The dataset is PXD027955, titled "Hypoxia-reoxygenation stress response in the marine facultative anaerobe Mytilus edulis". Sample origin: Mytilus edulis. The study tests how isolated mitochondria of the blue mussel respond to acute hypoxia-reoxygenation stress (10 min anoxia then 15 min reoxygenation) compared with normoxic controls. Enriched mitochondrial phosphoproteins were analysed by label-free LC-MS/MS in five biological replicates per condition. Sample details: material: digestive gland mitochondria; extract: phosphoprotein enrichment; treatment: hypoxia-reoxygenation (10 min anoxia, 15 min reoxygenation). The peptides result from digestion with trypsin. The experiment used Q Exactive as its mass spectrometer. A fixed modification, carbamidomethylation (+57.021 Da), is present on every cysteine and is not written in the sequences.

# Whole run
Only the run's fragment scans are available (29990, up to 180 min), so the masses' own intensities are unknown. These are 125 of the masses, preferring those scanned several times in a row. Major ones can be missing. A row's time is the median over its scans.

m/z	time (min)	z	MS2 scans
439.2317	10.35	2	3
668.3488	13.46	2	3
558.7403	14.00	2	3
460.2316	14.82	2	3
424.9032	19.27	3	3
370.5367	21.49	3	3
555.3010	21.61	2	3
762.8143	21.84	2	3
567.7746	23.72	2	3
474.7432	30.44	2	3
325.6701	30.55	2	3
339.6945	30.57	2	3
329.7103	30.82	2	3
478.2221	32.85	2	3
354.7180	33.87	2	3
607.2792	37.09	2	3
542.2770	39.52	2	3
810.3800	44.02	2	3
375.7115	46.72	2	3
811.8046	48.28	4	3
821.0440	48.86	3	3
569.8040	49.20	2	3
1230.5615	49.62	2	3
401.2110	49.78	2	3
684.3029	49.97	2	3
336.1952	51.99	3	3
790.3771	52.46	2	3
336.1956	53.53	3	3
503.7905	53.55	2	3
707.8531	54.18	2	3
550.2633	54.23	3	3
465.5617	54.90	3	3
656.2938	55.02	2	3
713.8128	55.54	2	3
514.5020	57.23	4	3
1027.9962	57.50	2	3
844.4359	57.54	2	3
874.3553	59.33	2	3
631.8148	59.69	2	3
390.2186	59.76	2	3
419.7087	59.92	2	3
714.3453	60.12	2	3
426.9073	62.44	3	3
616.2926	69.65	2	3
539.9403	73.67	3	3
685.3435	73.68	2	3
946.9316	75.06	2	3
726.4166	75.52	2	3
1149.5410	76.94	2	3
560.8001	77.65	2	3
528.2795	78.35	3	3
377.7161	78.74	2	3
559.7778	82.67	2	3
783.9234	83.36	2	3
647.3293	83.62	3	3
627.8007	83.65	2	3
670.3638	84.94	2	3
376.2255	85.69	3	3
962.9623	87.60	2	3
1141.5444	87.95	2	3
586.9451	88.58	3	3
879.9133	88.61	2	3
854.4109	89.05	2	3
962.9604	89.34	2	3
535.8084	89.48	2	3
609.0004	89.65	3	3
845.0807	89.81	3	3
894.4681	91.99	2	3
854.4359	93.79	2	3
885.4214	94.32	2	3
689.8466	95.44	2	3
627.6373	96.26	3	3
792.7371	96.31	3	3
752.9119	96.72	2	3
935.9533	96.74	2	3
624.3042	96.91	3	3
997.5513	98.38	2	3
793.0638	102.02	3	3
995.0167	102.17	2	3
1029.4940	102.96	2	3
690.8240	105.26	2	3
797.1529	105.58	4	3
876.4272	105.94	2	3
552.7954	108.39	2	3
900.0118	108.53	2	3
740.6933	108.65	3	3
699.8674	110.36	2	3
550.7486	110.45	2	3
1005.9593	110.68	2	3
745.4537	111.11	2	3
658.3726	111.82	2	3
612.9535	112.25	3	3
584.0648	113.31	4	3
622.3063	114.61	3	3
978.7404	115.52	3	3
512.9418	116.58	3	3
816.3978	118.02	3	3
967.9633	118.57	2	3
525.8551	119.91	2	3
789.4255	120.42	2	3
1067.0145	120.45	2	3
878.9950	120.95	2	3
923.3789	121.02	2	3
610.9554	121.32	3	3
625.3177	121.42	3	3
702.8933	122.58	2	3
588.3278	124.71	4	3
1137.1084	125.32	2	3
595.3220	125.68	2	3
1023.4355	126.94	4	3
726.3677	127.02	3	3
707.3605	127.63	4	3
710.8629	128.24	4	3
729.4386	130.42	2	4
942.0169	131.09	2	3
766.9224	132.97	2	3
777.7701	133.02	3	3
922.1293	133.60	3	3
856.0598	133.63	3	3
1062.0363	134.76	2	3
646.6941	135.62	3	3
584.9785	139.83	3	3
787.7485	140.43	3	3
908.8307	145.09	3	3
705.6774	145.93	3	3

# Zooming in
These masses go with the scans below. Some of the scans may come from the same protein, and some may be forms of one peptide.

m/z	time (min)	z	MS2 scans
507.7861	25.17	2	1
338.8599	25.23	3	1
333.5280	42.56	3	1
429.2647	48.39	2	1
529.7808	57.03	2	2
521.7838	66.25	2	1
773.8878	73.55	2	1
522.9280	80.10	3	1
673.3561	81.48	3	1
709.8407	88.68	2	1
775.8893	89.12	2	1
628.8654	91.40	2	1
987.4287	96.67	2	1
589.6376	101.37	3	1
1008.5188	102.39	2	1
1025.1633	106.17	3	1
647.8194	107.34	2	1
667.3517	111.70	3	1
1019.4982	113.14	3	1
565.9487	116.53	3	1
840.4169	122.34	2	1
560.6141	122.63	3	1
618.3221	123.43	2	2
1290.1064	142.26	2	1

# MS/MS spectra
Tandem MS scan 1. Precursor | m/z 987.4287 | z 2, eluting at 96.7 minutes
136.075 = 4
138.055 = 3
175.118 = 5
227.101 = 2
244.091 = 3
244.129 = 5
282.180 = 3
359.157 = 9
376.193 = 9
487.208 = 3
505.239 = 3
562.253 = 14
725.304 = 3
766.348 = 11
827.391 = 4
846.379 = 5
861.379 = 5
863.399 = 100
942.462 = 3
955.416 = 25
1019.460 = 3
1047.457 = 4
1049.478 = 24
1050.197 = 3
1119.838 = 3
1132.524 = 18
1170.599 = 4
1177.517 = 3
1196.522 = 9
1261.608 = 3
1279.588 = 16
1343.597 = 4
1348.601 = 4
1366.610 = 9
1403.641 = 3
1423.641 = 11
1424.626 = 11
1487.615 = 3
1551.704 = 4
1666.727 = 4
Labelled peaks:
175.118 → y1 +R
376.193 → y3 +NS
505.239 → y4 +E
562.253 → y5 +G
766.348 → y7 +GF
863.399 → y8 +P
1049.478 → y9 +W
1196.522 → y10 +M(ox)
1343.597 → y11 +F
1487.615 → y13 +GS
244.129 → b2 +KD
359.157 → b3 +D
487.208 → b4 +Q
846.379 → y8-NH3
1279.588 → y11-CH4SO
1366.610 → y12-CH4SO
1423.641 → y13-CH4SO
1551.704 → y14-CH4SO
1666.727 → y15-CH4SO
227.101 → b2-NH3
1047.457 → b9-CH4SO
1348.601 → b12-CH4SO
244.091 → int. DQ
Suggested sequence: KDDQGSFM(ox)WPGFGENSR, probability 99%
Source protein: phosphoenolpyruvate carboxykinase (GTP) (MEDL_62346, A0A8S3VAP4)

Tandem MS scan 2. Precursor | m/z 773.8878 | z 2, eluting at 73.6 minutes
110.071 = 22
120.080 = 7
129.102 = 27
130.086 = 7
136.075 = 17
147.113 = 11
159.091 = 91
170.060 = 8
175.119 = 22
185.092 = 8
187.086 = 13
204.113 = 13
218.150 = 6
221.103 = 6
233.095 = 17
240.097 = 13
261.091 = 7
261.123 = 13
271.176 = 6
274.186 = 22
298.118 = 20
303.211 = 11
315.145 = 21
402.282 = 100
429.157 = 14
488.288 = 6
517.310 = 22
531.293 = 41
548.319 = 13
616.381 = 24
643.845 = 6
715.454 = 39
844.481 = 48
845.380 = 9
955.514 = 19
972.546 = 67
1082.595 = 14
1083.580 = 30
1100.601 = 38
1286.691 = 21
Labelled peaks:
147.113 → y1 +K
303.211 → y2 +R
402.282 → y3 +V
517.310 → y4 +D
616.381 → y5 +V
715.454 → y6 +V
844.481 → y7 +E
972.546 → y8 +Q
1100.601 → y9 +Q
1286.691 → y10 +W
643.845 → y10^2+
261.091 → b2 +EM
129.102 → y1-H2O
130.086 → y1-NH3
955.514 → y8-NH3
1082.595 → y9-H2O
1083.580 → y9-NH3
429.157 → b3-H2O
233.095 → a2
315.145 → int. WQ
159.091 → W immonium
Suggested sequence: EMWQQEVVDVRK, probability 99%
Source protein: phosphoenolpyruvate carboxykinase (GTP) (MEDL_62346, A0A8S3VAP4)

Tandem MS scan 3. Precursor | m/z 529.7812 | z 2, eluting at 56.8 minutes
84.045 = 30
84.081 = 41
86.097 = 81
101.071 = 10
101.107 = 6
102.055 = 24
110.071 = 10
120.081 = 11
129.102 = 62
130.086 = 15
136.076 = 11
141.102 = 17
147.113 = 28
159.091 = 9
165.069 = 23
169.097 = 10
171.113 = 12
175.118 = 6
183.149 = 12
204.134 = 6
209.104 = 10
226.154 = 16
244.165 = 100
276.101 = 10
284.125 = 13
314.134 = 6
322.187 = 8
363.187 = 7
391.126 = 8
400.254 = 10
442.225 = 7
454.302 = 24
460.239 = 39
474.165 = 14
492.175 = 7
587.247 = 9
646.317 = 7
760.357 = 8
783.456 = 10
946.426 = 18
Labelled peaks:
147.113 → y1 +K
244.165 → y2 +P
454.302 → y4 +PI
783.456 → y7 +DTI
276.101 → b2 +M(ox)Q
391.126 → b3 +D
492.175 → b4 +T
129.102 → y1-H2O
130.086 → y1-NH3
226.154 → y2-H2O
474.165 → b4-H2O
587.247 → b5-H2O
84.045 → Q-NH3 immonium
84.081 → K-NH3 immonium
86.097 → L/I immonium
101.071 → Q immonium
101.107 → K immonium
Suggested sequence: M(ox)QDTIPIPK, probability 99%
Source protein: phosphoenolpyruvate carboxykinase (GTP) (MEDL_62346, A0A8S3VAP4)

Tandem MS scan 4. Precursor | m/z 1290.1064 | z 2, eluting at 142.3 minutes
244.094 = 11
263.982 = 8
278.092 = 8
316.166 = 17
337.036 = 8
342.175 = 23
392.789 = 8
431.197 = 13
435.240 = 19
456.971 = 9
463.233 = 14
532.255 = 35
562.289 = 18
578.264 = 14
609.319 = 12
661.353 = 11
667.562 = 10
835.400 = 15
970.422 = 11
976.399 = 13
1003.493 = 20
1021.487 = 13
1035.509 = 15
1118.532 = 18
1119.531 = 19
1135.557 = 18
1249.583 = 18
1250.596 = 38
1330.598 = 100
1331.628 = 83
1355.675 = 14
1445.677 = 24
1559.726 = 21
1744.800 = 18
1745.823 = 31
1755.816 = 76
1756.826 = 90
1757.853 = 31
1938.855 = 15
Labelled peaks:
1003.493 → y8
1118.532 → y9 +D
1330.598 → y11 +PD
1744.800 → y14 +WID
1938.855 → y16 +GH
244.094 → b3 +N(deam)GA
835.400 → b9
1021.487 → b10 +W
1249.583 → b12 +ID
1119.531 → y9 isotope
Suggested sequence: N(deam)GAVGQLGHWIDPDDLEEELNTR, probability 70%; or NGAVGQ(deam)LGHWIDPDDLEEELNTR, probability 15%
The peaks do not settle the modification site.
Source protein: phosphoenolpyruvate carboxykinase (GTP) (MEDL_62346, A0A8S3VAP4)

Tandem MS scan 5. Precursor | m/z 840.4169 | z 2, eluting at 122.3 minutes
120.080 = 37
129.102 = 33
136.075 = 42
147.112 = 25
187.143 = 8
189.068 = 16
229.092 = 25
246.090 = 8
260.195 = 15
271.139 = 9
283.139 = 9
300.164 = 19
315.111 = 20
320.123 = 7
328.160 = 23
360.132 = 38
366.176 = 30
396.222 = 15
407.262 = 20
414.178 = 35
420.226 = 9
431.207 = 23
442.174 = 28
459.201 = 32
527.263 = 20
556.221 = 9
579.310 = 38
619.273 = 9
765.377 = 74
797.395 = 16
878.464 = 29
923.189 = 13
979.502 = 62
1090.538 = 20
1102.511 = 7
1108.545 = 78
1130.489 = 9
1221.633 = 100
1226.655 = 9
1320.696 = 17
Labelled peaks:
147.112 → y1 +K
260.195 → y2 +I
407.262 → y3 +F
579.310 → y5 +GD
765.377 → y7 +GE
878.464 → y8 +L
979.502 → y9 +T
1108.545 → y10 +E
1221.633 → y11 +L
1320.696 → y12 +V
189.068 → b2 +MG
246.090 → b3 +G
360.132 → b4 +N
459.201 → b5 +V
129.102 → y1-H2O
1090.538 → y10-H2O
442.174 → b5-NH3
431.207 → a5
229.092 → int. GGN
271.139 → int. GNV
320.123 → int. GDF
328.160 → int. GGNV
120.080 → F immonium
Suggested sequence: MGGNVLETLGEGDFIK, probability 99%
Source protein: phosphoenolpyruvate carboxykinase (GTP) (MEDL_62346, A0A8S3VAP4)

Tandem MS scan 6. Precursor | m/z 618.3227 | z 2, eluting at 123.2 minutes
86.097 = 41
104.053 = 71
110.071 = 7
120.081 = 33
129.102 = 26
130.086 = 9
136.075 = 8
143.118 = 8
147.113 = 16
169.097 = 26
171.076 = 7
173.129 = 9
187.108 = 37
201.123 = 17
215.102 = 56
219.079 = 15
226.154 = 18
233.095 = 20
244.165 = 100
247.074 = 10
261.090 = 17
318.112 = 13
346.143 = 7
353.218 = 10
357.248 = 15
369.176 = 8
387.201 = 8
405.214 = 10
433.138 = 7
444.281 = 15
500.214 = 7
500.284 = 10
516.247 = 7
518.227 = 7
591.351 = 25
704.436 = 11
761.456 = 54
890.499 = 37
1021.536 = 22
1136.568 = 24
Labelled peaks:
147.113 → y1 +K
244.165 → y2 +P
357.248 → y3 +L
444.281 → y4 +S
591.351 → y5 +F
704.436 → y6 +L
761.456 → y7 +G
890.499 → y8 +E
1021.536 → y9 +M
1136.568 → y10 +D
215.102 → b2 +VD
346.143 → b3 +M
129.102 → y1-H2O
130.086 → y1-NH3
226.154 → y2-H2O
187.108 → a2
173.129 → int. SL-CO
201.123 → int. SL
219.079 → int. DM-CO
233.095 → int. ME-CO
247.074 → int. DM
261.090 → int. ME
318.112 → int. MEG
405.214 → int. GLFS
433.138 → int. DMEG
86.097 → L/I immonium
104.053 → M immonium
120.081 → F immonium
Suggested sequence: VDMEGLFSLPK, probability 99%
Source protein: phosphoenolpyruvate carboxykinase (GTP) (MEDL_62346, A0A8S3VAP4)

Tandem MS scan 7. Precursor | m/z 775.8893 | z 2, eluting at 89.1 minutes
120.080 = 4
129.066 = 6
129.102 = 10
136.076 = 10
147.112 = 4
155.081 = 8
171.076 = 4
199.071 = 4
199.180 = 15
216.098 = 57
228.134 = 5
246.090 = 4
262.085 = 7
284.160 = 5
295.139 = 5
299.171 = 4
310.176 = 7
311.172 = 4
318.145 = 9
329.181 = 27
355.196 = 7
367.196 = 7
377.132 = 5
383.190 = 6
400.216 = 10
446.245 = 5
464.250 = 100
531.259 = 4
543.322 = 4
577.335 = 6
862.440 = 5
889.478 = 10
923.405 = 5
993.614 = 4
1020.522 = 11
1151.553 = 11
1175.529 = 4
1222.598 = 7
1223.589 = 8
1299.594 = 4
Labelled peaks:
147.112 → y1 +K
310.176 → y2 +Y
367.196 → y3 +G
464.250 → y4 +P
577.335 → y5 +L
889.478 → y8 +NPT
1020.522 → y9 +M
1151.553 → y10 +M
1222.598 → y11 +A
216.098 → b2 +TN
329.181 → b3 +L
400.216 → b4 +A
531.259 → b5 +M
129.102 → y1-H2O
199.071 → b2-NH3
311.172 → b3-H2O
383.190 → b4-NH3
1223.589 → b12-H2O
155.081 → int. PG
228.134 → int. NL
246.090 → int. MN
299.171 → int. NLA
318.145 → int. PGY
377.132 → int. MMN
136.076 → Y immonium
Suggested sequence: TNLAMMNPTLPGYK, probability 99%
Source protein: phosphoenolpyruvate carboxykinase (GTP) (MEDL_62346, A0A8S3VAP4)

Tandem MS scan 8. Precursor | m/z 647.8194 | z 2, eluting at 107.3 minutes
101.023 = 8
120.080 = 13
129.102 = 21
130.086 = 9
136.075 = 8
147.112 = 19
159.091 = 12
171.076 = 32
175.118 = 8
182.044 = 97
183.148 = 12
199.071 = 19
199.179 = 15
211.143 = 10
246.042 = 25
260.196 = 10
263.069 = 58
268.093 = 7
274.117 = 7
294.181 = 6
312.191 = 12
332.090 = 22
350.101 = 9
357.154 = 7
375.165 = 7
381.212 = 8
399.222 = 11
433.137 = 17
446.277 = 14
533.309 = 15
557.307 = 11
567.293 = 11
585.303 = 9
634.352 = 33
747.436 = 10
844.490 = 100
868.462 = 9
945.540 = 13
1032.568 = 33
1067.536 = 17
Labelled peaks:
147.112 → y1 +K
260.196 → y2 +L
446.277 → y3 +W
533.309 → y4 +S
634.352 → y5 +T
747.436 → y6 +I
844.490 → y7 +P
945.540 → y8 +T
1032.568 → y9 +S
263.069 → b2 +DM(ox)
350.101 → b3 +S
129.102 → y1-H2O
130.086 → y1-NH3
199.071 → b2-CH4SO
332.090 → b3-H2O
433.137 → b4-H2O
183.148 → int. PI-CO
211.143 → int. PI
274.117 → int. SW
294.181 → int. TPI-H2O
312.191 → int. TPI
357.154 → int. TSW-H2O
375.165 → int. TSW
399.222 → int. STPI
585.303 → int. PITSW
159.091 → W immonium
Suggested sequence: DM(ox)STPITSWLK, probability 99%
Source protein: phosphoenolpyruvate carboxykinase (GTP) (MEDL_62346, A0A8S3VAP4)

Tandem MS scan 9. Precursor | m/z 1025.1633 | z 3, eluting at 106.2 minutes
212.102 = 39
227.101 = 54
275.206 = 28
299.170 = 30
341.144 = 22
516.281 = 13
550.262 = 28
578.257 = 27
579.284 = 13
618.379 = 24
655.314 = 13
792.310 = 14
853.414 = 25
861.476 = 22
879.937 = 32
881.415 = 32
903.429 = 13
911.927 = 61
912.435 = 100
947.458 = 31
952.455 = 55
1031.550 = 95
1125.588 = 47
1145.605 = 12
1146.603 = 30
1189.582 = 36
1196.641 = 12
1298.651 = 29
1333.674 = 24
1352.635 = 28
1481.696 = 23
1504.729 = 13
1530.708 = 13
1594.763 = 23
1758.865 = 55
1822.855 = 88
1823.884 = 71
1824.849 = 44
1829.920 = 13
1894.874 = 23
Labelled peaks:
275.206 → y2 +KK
618.379 → y5 +ETI
1031.550 → y9
516.281 → y9^2+
1145.605 → y10 +N
1333.674 → y12 +ST
1822.855 → y17
911.927 → y17^2+
947.458 → y18^2+ +A
299.170 → b3 +AIN
1758.865 → y17-CH4SO
879.937 → y17-CH4SO^2+
903.429 → y17-NH3^2+
655.314 → b6-NH3
341.144 → int. NPE
578.257 → int. PEFGF
912.435 → y17^2+ isotope
1146.603 → y10 isotope
Suggested sequence: AINPEFGFFGVAPGTSM(ox)STNPNAMETIKK selected as M+1, probability 80%; or AINPEFGFFGVAP(ox)GTSMSTNPNAMETIKK selected as M+1, probability 10%
The peaks do not settle the modification site.
Source protein: phosphoenolpyruvate carboxykinase (GTP) (MEDL_62346, A0A8S3VAP4)

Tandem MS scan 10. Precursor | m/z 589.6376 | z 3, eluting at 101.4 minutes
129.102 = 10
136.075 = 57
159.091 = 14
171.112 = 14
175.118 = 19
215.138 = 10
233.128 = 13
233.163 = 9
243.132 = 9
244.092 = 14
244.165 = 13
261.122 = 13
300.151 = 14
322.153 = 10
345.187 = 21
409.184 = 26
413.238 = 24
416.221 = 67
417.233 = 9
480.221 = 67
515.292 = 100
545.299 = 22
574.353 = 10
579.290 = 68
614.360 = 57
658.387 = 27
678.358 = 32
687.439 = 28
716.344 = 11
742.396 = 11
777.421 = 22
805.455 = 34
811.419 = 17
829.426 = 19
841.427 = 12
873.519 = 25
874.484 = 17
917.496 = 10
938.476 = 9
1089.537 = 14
Labelled peaks:
175.118 → y1 +R
322.153 → y2 +M(ox)
409.184 → y3 +S
480.221 → y4 +A
579.290 → y5 +V
678.358 → y6 +V
841.427 → y7 +Y
938.476 → y8 +P
171.112 → b2 +IG
413.238 → b4 +IE
742.396 → b7 +ITD
829.426 → b8 +S
1089.537 → b10 +PY
345.187 → y3-CH4SO
416.221 → y4-CH4SO
515.292 → y5-CH4SO
614.360 → y6-CH4SO
777.421 → y7-CH4SO
811.419 → b8-H2O
215.138 → int. IT
233.128 → int. PY-CO
243.132 → int. IE
261.122 → int. PY
300.151 → int. GIE
136.075 → Y immonium
Suggested sequence: IGIEITDSPYVVASM(ox)R, probability 99%
Source protein: phosphoenolpyruvate carboxykinase (GTP) (MEDL_62346, A0A8S3VAP4)

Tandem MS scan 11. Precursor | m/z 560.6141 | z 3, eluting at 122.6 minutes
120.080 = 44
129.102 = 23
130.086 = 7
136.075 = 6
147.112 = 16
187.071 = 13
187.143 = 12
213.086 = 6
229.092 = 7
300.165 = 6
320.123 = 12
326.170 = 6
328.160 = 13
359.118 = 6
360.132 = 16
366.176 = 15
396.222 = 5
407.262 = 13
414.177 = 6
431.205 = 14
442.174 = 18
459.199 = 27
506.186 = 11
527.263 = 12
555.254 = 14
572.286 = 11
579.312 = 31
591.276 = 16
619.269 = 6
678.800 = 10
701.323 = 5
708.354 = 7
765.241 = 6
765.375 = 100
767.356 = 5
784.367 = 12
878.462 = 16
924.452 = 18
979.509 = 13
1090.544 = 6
Same neutral mass as scan 5, at another charge and at about the same time. The peaks in common include scan 5's b4, b5, y1, y3, y5, y7, y8 and y9.
Labelled peaks:
147.112 → y1 +K
407.262 → y3 +FI
579.312 → y5 +GD
708.354 → y6 +E
765.375 → y7 +G
878.462 → y8 +L
979.509 → y9 +T
360.132 → b4
459.199 → b5 +V
572.286 → b6 +L
701.323 → b7 +E
129.102 → y1-H2O
130.086 → y1-NH3
1090.544 → y10-H2O
442.174 → b5-NH3
555.254 → b6-NH3
784.367 → b8-H2O
431.205 → a5
187.071 → int. GE
229.092 → int. GGN
320.123 → int. GDF
328.160 → int. GGNV
359.118 → int. GEGD
120.080 → F immonium
Suggested sequence: MGGNVLETLGEGDFIK, probability 99%
Source protein: phosphoenolpyruvate carboxykinase (GTP) (MEDL_62346, A0A8S3VAP4)

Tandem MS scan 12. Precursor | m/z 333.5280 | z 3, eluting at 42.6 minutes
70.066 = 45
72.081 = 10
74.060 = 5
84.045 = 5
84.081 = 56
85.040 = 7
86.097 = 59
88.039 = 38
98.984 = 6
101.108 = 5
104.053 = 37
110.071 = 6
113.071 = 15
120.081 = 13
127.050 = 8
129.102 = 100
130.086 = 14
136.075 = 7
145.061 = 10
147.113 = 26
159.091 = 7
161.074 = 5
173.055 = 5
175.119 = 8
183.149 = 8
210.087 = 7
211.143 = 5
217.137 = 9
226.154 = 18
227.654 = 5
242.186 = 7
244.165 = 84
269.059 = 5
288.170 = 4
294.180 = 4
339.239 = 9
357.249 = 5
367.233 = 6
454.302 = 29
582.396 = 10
Labelled peaks:
147.113 → y1 +K
74.060 → y1^2+
244.165 → y2 +P
357.249 → y3 +L
454.302 → y4 +P
227.654 → y4^2+
582.396 → y5 +K
173.055 → b2 +DG
129.102 → y1-H2O
130.086 → y1-NH3
226.154 → y2-H2O
339.239 → y3-H2O
88.039 → a1
145.061 → a2
183.149 → int. PL-CO
211.143 → int. PL
242.186 → int. IK
70.066 → P immonium
84.081 → K-NH3 immonium
86.097 → L/I immonium
101.108 → K immonium
104.053 → M immonium
Suggested sequence: DGMIKPLPK, probability 99%
Source protein: phosphoenolpyruvate carboxykinase (GTP) (MEDL_62346, A0A8S3VAP4)

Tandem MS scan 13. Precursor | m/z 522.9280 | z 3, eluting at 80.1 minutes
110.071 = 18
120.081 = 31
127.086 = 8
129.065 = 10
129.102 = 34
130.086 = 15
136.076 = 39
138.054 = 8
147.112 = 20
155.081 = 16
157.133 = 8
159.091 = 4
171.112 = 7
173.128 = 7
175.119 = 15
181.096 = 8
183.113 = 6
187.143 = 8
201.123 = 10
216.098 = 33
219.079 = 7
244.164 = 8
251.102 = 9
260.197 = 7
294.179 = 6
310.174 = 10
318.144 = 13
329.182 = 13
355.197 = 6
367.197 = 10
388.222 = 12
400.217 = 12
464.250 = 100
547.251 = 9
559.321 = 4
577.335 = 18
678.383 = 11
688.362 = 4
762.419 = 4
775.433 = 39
Against scan 7, the neutral mass is about 16.00 Da heavier. Shared peaks include scan 7's b2, b3, b4, y1, y2, y3, y4 and y5. Shifted by that mass: that scan's b5 to 547.251.
Labelled peaks:
147.112 → y1 +K
310.174 → y2 +Y
367.197 → y3 +G
464.250 → y4 +P
577.335 → y5 +L
678.383 → y6 +T
775.433 → y7 +P
388.222 → y7^2+
216.098 → b2 +TN
329.182 → b3 +L
400.217 → b4 +A
547.251 → b5 +M(ox)
129.102 → y1-H2O
130.086 → y1-NH3
127.086 → int. PG-CO
155.081 → int. PG
219.079 → int. AM(ox)
318.144 → int. PGY
136.076 → Y immonium
Suggested sequence: TNLAM(ox)MNPTLPGYK, probability 80%; or TNLAMM(ox)NPTLPGYK, probability 15%
The peaks do not settle the modification site.
Source protein: phosphoenolpyruvate carboxykinase (GTP) (MEDL_62346, A0A8S3VAP4)

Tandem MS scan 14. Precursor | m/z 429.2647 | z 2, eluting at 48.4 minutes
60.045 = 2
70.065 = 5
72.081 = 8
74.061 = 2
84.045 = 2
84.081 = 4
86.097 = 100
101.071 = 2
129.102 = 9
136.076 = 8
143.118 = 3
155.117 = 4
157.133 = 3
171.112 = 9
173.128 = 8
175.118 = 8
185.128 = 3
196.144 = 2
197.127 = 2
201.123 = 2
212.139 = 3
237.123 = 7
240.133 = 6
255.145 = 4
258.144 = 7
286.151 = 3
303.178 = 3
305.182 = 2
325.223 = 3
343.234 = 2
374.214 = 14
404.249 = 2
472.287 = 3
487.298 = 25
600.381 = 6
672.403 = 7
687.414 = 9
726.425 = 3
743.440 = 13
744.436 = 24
Labelled peaks:
175.118 → y1 +R
303.178 → y2 +Q
374.214 → y3 +A
487.298 → y4 +L
600.381 → y5 +I
687.414 → y6 +S
744.436 → y7 +G
171.112 → b2 +LG
258.144 → b3 +S
286.151 → y2-NH3
726.425 → y7-H2O
240.133 → b3-H2O
143.118 → a2
157.133 → int. LA-CO
173.128 → int. SI-CO
185.128 → int. LA
201.123 → int. SI
60.045 → S immonium
84.045 → Q-NH3 immonium
86.097 → L/I immonium
101.071 → Q immonium
Suggested sequence: LGSILAQR, probability 99%
Source protein: phosphoenolpyruvate carboxykinase (GTP) (MEDL_62346, A0A8S3VAP4)

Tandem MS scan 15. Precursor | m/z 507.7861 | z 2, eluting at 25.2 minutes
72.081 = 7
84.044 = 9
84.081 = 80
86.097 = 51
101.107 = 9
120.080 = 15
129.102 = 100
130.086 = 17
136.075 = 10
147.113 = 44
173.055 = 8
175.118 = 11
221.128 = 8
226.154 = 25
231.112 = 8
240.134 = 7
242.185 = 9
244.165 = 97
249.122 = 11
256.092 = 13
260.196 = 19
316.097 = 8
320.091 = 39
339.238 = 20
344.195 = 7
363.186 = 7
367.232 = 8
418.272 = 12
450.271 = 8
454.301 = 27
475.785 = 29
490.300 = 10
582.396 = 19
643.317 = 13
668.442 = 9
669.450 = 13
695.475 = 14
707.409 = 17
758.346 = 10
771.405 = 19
Relative to scan 12, this peptide measures about 16.00 Da heavier. Shared peaks include scan 12's b2, y1, y2, y4 and y5.
Labelled peaks:
147.113 → y1 +K
244.165 → y2 +P
454.301 → y4 +PL
582.396 → y5 +K
695.475 → y6 +I
450.271 → y8^2+ +GM(ox)
173.055 → b2 +DG
320.091 → b3 +M(ox)
771.405 → b7
129.102 → y1-H2O
130.086 → y1-NH3
226.154 → y2-H2O
339.238 → y3-H2O
418.272 → y8-CH4SO^2+
256.092 → b3-CH4SO
707.409 → b7-CH4SO
475.785 → precursor-CH4SO^2+
242.185 → int. IK
84.081 → K-NH3 immonium
86.097 → L/I immonium
101.107 → K immonium
Suggested sequence: DGM(ox)IKPLPK, probability 99%
Source protein: phosphoenolpyruvate carboxykinase (GTP) (MEDL_62346, A0A8S3VAP4)

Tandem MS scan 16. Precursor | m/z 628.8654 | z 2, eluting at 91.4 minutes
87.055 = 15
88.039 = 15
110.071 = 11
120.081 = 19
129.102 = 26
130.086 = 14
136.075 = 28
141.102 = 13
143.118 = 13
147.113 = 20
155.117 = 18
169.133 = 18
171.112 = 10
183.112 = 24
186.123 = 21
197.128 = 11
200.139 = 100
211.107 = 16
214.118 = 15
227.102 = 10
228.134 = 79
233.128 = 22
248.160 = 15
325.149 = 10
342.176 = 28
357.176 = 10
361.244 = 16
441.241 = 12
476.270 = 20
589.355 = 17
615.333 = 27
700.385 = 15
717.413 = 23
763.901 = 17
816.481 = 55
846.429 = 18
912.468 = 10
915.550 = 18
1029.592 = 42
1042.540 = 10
Labelled peaks:
147.113 → y1 +K
248.160 → y2 +T
361.244 → y3 +L
476.270 → y4 +D
589.355 → y5 +L
717.413 → y6 +Q
816.481 → y7 +V
915.550 → y8 +V
1029.592 → y9 +N
228.134 → b2 +NL
342.176 → b3 +N
441.241 → b4 +V
129.102 → y1-H2O
130.086 → y1-NH3
700.385 → y6-NH3
211.107 → b2-NH3
325.149 → b3-NH3
87.055 → a1
200.139 → a2
186.123 → int. NV-CO
214.118 → int. NV
357.176 → int. QLD
88.039 → D immonium
Suggested sequence: NLNVVQLDLTK, probability 99%
Source protein: E1.1.1.30 (MEDL_68122, A0A8S3VNQ2)

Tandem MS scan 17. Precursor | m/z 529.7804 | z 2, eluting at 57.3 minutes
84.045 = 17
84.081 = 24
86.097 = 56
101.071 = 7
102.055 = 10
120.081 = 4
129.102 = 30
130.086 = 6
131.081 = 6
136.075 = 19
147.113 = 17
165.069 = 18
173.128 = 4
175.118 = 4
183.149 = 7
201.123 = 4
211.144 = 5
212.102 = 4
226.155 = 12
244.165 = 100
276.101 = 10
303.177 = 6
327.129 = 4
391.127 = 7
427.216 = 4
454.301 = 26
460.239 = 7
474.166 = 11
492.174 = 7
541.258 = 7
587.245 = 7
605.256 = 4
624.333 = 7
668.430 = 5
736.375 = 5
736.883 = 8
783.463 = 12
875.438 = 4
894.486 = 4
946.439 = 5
Same precursor as scan 3. Recurring here: scan 3's b2, b3, b4, y1, y2, y4 and y7.
Labelled peaks:
147.113 → y1 +K
244.165 → y2 +P
454.301 → y4 +PI
668.430 → y6 +TI
783.463 → y7 +D
276.101 → b2 +M(ox)Q
391.127 → b3 +D
492.174 → b4 +T
605.256 → b5 +I
129.102 → y1-H2O
130.086 → y1-NH3
226.155 → y2-H2O
894.486 → y8-NH3
212.102 → b2-CH4SO
327.129 → b3-CH4SO
474.166 → b4-H2O
541.258 → b5-CH4SO
587.245 → b5-H2O
183.149 → int. IP-CO
211.144 → int. IP
427.216 → int. DTIP
84.045 → Q-NH3 immonium
84.081 → K-NH3 immonium
86.097 → L/I immonium
101.071 → Q immonium
Suggested sequence: M(ox)QDTIPIPK, probability 99%
Source protein: phosphoenolpyruvate carboxykinase (GTP) (MEDL_62346, A0A8S3VAP4)

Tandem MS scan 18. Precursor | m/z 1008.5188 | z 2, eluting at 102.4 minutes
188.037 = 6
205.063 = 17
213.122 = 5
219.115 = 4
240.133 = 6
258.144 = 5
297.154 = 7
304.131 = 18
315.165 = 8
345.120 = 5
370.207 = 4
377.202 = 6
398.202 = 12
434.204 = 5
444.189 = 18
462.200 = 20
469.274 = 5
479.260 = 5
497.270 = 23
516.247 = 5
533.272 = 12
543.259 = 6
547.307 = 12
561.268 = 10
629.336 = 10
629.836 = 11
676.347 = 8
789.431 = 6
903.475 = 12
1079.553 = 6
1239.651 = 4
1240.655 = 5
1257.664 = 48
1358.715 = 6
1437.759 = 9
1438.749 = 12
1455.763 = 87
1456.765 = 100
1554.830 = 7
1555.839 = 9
Labelled peaks:
377.202 → y3 +TEK
547.307 → y5 +GL
676.347 → y6 +E
789.431 → y7 +L
903.475 → y8 +N
1257.664 → y12
629.336 → y12^2+
1358.715 → y13 +T
1455.763 → y14 +P
1554.830 → y15 +V
258.144 → b3 +SAV
315.165 → b4 +G
462.200 → b5 +M(ox)
561.268 → b6 +V
1239.651 → y12-H2O
1437.759 → y14-H2O
1438.749 → y14-NH3
240.133 → b3-H2O
297.154 → b4-H2O
398.202 → b5-CH4SO
444.189 → b5-H2O
497.270 → b6-CH4SO
543.259 → b6-H2O
434.204 → a5
533.272 → a6
205.063 → int. GM(ox)
304.131 → int. VGM(ox)
629.836 → y12^2+ isotope
1240.655 → y12-H2O isotope
1456.765 → y14 isotope
1555.839 → y15 isotope
Suggested sequence: SAVGM(ox)VPTPGSINLEGLTEK, probability 99%
Source protein: phosphoenolpyruvate carboxykinase (GTP) (MEDL_62346, A0A8S3VAP4)

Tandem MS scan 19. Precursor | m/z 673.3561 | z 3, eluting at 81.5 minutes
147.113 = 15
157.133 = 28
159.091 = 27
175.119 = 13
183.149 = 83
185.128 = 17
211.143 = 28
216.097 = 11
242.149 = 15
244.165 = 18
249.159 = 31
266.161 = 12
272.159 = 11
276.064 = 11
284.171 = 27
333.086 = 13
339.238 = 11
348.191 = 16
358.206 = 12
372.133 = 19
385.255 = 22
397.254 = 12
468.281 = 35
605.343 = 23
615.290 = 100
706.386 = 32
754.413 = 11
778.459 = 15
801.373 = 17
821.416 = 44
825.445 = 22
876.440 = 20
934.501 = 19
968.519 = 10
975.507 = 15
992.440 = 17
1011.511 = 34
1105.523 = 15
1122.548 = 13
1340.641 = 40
Labelled peaks:
147.113 → y1 +K
244.165 → y2 +P
358.206 → y3 +N
615.290 → y5 +PC
801.373 → y6 +W
1340.641 → y11
211.143 → b2 +PL
183.149 → a2
339.238 → int. PLK
372.133 → int. PCN
468.281 → int. PLKE
159.091 → W immonium
Suggested sequence: PLPLKEPLTNNWPCNPK, probability 90%
Source protein: phosphoenolpyruvate carboxykinase (GTP) (MEDL_62346, A0A8S3VAP4)

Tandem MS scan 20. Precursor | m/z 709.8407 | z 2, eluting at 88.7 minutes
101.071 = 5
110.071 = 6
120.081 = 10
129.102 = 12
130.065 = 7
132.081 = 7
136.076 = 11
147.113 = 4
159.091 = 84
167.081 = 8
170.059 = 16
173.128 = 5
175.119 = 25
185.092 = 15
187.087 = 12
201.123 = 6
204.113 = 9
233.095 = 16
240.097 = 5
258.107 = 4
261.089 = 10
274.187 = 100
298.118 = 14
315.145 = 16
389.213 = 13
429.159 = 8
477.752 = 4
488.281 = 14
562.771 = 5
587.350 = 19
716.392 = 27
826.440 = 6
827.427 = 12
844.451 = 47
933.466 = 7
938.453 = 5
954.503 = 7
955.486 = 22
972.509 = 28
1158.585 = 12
Compared with scan 2, the neutral mass is about 128.09 Da lighter. Recurring here: scan 2's b2. Shifted by that mass: scan 2's y2 to 175.119 (y1 here), y3 to 274.187 (y2 here), y4 to 389.213 (y3 here), y5 to 488.281 (y4 here), y6 to 587.350 (y5 here).
Labelled peaks:
175.119 → y1 +R
274.187 → y2 +V
389.213 → y3 +D
488.281 → y4 +V
587.350 → y5 +V
716.392 → y6 +E
844.451 → y7 +Q
972.509 → y8 +Q
1158.585 → y9 +W
261.089 → b2 +EM
826.440 → y7-H2O
827.427 → y7-NH3
954.503 → y8-H2O
955.486 → y8-NH3
477.752 → y8-H2O^2+
429.159 → b3-H2O
233.095 → a2
240.097 → int. QE-H2O
258.107 → int. QE
315.145 → int. WQ
101.071 → Q immonium
159.091 → W immonium
Suggested sequence: EMWQQEVVDVR, probability 99%
Source protein: phosphoenolpyruvate carboxykinase (GTP) (MEDL_62346, A0A8S3VAP4)

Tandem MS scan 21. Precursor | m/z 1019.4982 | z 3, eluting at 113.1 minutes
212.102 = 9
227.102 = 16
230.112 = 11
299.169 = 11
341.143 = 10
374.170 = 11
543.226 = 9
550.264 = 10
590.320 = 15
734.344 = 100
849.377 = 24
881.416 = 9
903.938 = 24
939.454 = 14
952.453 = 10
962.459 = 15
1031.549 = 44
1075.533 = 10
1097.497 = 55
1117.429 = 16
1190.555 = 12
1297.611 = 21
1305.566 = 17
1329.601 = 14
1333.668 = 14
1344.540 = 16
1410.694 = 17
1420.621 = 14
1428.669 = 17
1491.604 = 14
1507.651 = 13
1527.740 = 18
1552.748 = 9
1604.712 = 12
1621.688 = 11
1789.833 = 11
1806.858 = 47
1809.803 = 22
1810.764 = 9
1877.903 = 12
Labelled peaks:
1031.549 → y9
1333.668 → y12 +STN
1806.858 → y17
903.938 → y17^2+
1877.903 → y18 +A
939.454 → y18^2+
299.169 → b3 +AIN
1789.833 → y17-NH3
341.143 → int. NPE
374.170 → int. PEF
Suggested sequence: AINPEFGFFGVAPGTSMSTNPNAMETIKK, probability 60%
Source protein: phosphoenolpyruvate carboxykinase (GTP) (MEDL_62346, A0A8S3VAP4), if the peptide is right

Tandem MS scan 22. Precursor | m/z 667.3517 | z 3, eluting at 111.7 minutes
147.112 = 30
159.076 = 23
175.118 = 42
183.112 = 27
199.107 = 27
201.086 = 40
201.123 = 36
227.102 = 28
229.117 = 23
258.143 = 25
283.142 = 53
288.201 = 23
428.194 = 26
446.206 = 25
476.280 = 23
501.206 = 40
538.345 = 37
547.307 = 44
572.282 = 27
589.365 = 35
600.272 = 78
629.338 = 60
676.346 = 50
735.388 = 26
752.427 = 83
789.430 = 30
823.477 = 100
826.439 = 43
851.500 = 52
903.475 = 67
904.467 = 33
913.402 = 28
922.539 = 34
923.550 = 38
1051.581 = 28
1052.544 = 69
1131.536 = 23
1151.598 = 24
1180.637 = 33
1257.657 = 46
Compared with scan 18, the neutral mass is about 15.99 Da lighter. The peaks in common include scan 18's b3, y5, y6, y7, y8, y12 and y12^2+. Shifted by that mass: scan 18's b5 to 446.206.
Labelled peaks:
147.112 → y1 +K
547.307 → y5
676.346 → y6 +E
789.430 → y7 +L
903.475 → y8 +N
1257.657 → y12
629.338 → y12^2+
159.076 → b2 +SA
258.143 → b3 +V
446.206 → b5 +GM
428.194 → b5-H2O
Suggested sequence: SAVGMVPTPGSINLEGLTEK, probability 90%
Source protein: phosphoenolpyruvate carboxykinase (GTP) (MEDL_62346, A0A8S3VAP4)
Likely also present: TFDHVPSEIGAEEAEEVGVEHLLR, 4+, precursor 666.58. Ions: y1 175.118, y2 288.201, b4 501.206, y4 538.345, b5 600.272, y7 823.477, b8 913.402, y8 922.539, y9 1051.581

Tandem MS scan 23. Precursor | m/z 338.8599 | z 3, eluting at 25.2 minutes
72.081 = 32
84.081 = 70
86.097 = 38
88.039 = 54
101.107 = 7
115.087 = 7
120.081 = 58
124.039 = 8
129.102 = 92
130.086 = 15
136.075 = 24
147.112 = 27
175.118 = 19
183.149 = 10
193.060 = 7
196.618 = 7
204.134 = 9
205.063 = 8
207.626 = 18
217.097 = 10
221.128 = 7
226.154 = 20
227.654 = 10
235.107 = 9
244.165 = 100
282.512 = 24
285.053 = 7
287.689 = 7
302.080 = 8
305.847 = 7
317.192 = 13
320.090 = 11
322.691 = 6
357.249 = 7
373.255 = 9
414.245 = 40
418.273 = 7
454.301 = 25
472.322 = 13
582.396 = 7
The same neutral mass as scan 15, at another charge and at about the same time. Shared peaks include scan 15's b3, y1, y2, y4 and y5.
Labelled peaks:
147.112 → y1 +K
244.165 → y2 +P
357.249 → y3 +L
454.301 → y4 +P
227.654 → y4^2+
582.396 → y5 +K
320.090 → b3 +DGM(ox)
129.102 → y1-H2O
130.086 → y1-NH3
226.154 → y2-H2O
302.080 → b3-H2O
88.039 → a1
84.081 → K-NH3 immonium
86.097 → L/I immonium
101.107 → K immonium
Suggested sequence: DGM(ox)IKPLPK, probability 99%
Source protein: phosphoenolpyruvate carboxykinase (GTP) (MEDL_62346, A0A8S3VAP4)

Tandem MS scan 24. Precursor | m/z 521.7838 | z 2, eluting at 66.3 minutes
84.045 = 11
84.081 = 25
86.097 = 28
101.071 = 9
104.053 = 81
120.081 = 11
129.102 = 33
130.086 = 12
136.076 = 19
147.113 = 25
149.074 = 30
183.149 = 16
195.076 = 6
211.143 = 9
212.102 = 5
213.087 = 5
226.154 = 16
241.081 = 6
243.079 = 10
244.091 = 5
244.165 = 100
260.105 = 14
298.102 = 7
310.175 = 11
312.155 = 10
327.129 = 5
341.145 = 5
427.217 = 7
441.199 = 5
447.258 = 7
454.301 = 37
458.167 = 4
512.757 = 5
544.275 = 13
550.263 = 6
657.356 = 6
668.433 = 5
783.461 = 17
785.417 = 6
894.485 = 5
Compared with scan 17, the neutral mass is about 15.99 Da lighter. Recurring here: scan 17's y1, y2, y4, y6 and y7. Shifted by that mass: that scan's b2 to 260.105.
Labelled peaks:
147.113 → y1 +K
244.165 → y2 +P
454.301 → y4 +PI
668.433 → y6 +TI
783.461 → y7 +D
260.105 → b2 +MQ
129.102 → y1-H2O
130.086 → y1-NH3
226.154 → y2-H2O
894.485 → y8-NH3
447.258 → y8-H2O^2+
243.079 → b2-NH3
458.167 → b4-H2O
183.149 → int. IP-CO
211.143 → int. IP
244.091 → int. QD
427.217 → int. DTIP
84.045 → Q-NH3 immonium
84.081 → K-NH3 immonium
86.097 → L/I immonium
101.071 → Q immonium
104.053 → M immonium
Suggested sequence: MQDTIPIPK, probability 99%
Source protein: phosphoenolpyruvate carboxykinase (GTP) (MEDL_62346, A0A8S3VAP4)

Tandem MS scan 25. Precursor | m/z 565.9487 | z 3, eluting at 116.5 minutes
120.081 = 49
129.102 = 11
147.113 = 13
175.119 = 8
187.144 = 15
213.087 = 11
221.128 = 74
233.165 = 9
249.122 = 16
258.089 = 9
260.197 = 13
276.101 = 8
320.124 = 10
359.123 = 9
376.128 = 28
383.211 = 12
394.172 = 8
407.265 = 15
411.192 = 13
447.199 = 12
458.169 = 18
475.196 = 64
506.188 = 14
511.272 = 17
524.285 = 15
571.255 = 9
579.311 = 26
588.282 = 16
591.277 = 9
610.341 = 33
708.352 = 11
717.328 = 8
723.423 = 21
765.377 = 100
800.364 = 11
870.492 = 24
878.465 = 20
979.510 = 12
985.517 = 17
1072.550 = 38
Compared with scan 11, the neutral mass is about 16.00 Da heavier. The peaks in common include scan 11's y1, y3, y5, y6, y7, y8 and y9. Moved by the same mass: scan 11's b4 to 376.128, b5 to 475.196, b6 to 588.282, b7 to 717.328.
Labelled peaks:
147.113 → y1 +K
260.197 → y2 +I
407.265 → y3 +F
579.311 → y5 +GD
708.352 → y6 +E
765.377 → y7 +G
878.465 → y8 +L
979.510 → y9 +T
376.128 → b4
475.196 → b5 +V
588.282 → b6 +L
717.328 → b7 +E
129.102 → y1-H2O
458.169 → b5-NH3
524.285 → b6-CH4SO
571.255 → b6-NH3
800.364 → b8-H2O
447.199 → a5
320.124 → int. GDF
120.081 → F immonium
Suggested sequence: M(ox)GGNVLETLGEGDFIK, probability 99%
Source protein: phosphoenolpyruvate carboxykinase (GTP) (MEDL_62346, A0A8S3VAP4)

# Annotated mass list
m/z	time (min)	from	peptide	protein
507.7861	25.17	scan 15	DGM(ox)IKPLPK	phosphoenolpyruvate carboxykinase (GTP) (A0A8S3VAP4)
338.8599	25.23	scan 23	DGM(ox)IKPLPK	phosphoenolpyruvate carboxykinase (GTP) (A0A8S3VAP4)
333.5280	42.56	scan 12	DGMIKPLPK	phosphoenolpyruvate carboxykinase (GTP) (A0A8S3VAP4)
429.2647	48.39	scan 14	LGSILAQR	phosphoenolpyruvate carboxykinase (GTP) (A0A8S3VAP4)
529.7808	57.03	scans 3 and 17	M(ox)QDTIPIPK	phosphoenolpyruvate carboxykinase (GTP) (A0A8S3VAP4)
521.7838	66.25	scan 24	MQDTIPIPK	phosphoenolpyruvate carboxykinase (GTP) (A0A8S3VAP4)
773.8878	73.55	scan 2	EMWQQEVVDVRK	phosphoenolpyruvate carboxykinase (GTP) (A0A8S3VAP4)
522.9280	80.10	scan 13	TNLAM(ox)MNPTLPGYK (site uncertain)	phosphoenolpyruvate carboxykinase (GTP) (A0A8S3VAP4)
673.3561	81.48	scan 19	PLPLKEPLTNNWPCNPK	phosphoenolpyruvate carboxykinase (GTP) (A0A8S3VAP4)
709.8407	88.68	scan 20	EMWQQEVVDVR	phosphoenolpyruvate carboxykinase (GTP) (A0A8S3VAP4)
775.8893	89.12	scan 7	TNLAMMNPTLPGYK	phosphoenolpyruvate carboxykinase (GTP) (A0A8S3VAP4)
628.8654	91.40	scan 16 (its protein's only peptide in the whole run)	NLNVVQLDLTK	E1.1.1.30 (A0A8S3VNQ2) (rests on one peptide)
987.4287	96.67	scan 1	KDDQGSFM(ox)WPGFGENSR	phosphoenolpyruvate carboxykinase (GTP) (A0A8S3VAP4)
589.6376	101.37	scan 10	IGIEITDSPYVVASM(ox)R	phosphoenolpyruvate carboxykinase (GTP) (A0A8S3VAP4)
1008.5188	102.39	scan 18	SAVGM(ox)VPTPGSINLEGLTEK	phosphoenolpyruvate carboxykinase (GTP) (A0A8S3VAP4)
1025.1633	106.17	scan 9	AINPEFGFFGVAPGTSM(ox)STNPNAMETIKK selected as M+1 (site uncertain)	phosphoenolpyruvate carboxykinase (GTP) (A0A8S3VAP4)
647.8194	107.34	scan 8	DM(ox)STPITSWLK	phosphoenolpyruvate carboxykinase (GTP) (A0A8S3VAP4)
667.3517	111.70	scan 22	SAVGMVPTPGSINLEGLTEK	phosphoenolpyruvate carboxykinase (GTP) (A0A8S3VAP4)
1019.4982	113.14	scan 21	AINPEFGFFGVAPGTSMSTNPNAMETIKK (uncertain)	phosphoenolpyruvate carboxykinase (GTP) (A0A8S3VAP4), if the peptide is right
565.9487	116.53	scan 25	M(ox)GGNVLETLGEGDFIK	phosphoenolpyruvate carboxykinase (GTP) (A0A8S3VAP4)
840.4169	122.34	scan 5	MGGNVLETLGEGDFIK	phosphoenolpyruvate carboxykinase (GTP) (A0A8S3VAP4)
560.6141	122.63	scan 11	MGGNVLETLGEGDFIK	phosphoenolpyruvate carboxykinase (GTP) (A0A8S3VAP4)
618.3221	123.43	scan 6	VDMEGLFSLPK	phosphoenolpyruvate carboxykinase (GTP) (A0A8S3VAP4)
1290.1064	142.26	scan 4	N(deam)GAVGQLGHWIDPDDLEEELNTR (site uncertain)	phosphoenolpyruvate carboxykinase (GTP) (A0A8S3VAP4)

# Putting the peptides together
- Scans 1, 2, 3, 4, 5, 6, 7, 8, 9, 10, 11, 12, 13, 14, 15, 17, 18, 19, 20, 22, 23, 24 and 25: 15 peptides of phosphoenolpyruvate carboxykinase (GTP) (MEDL_62346, A0A8S3VAP4). These scans cover residues 96-104, 132-163, 190-205, 210-225, 233-249, 284-291, 325-338, 359-387, 412-422, 554-570 and 588-630 of its 659 residues. Scan 21 may belong here too.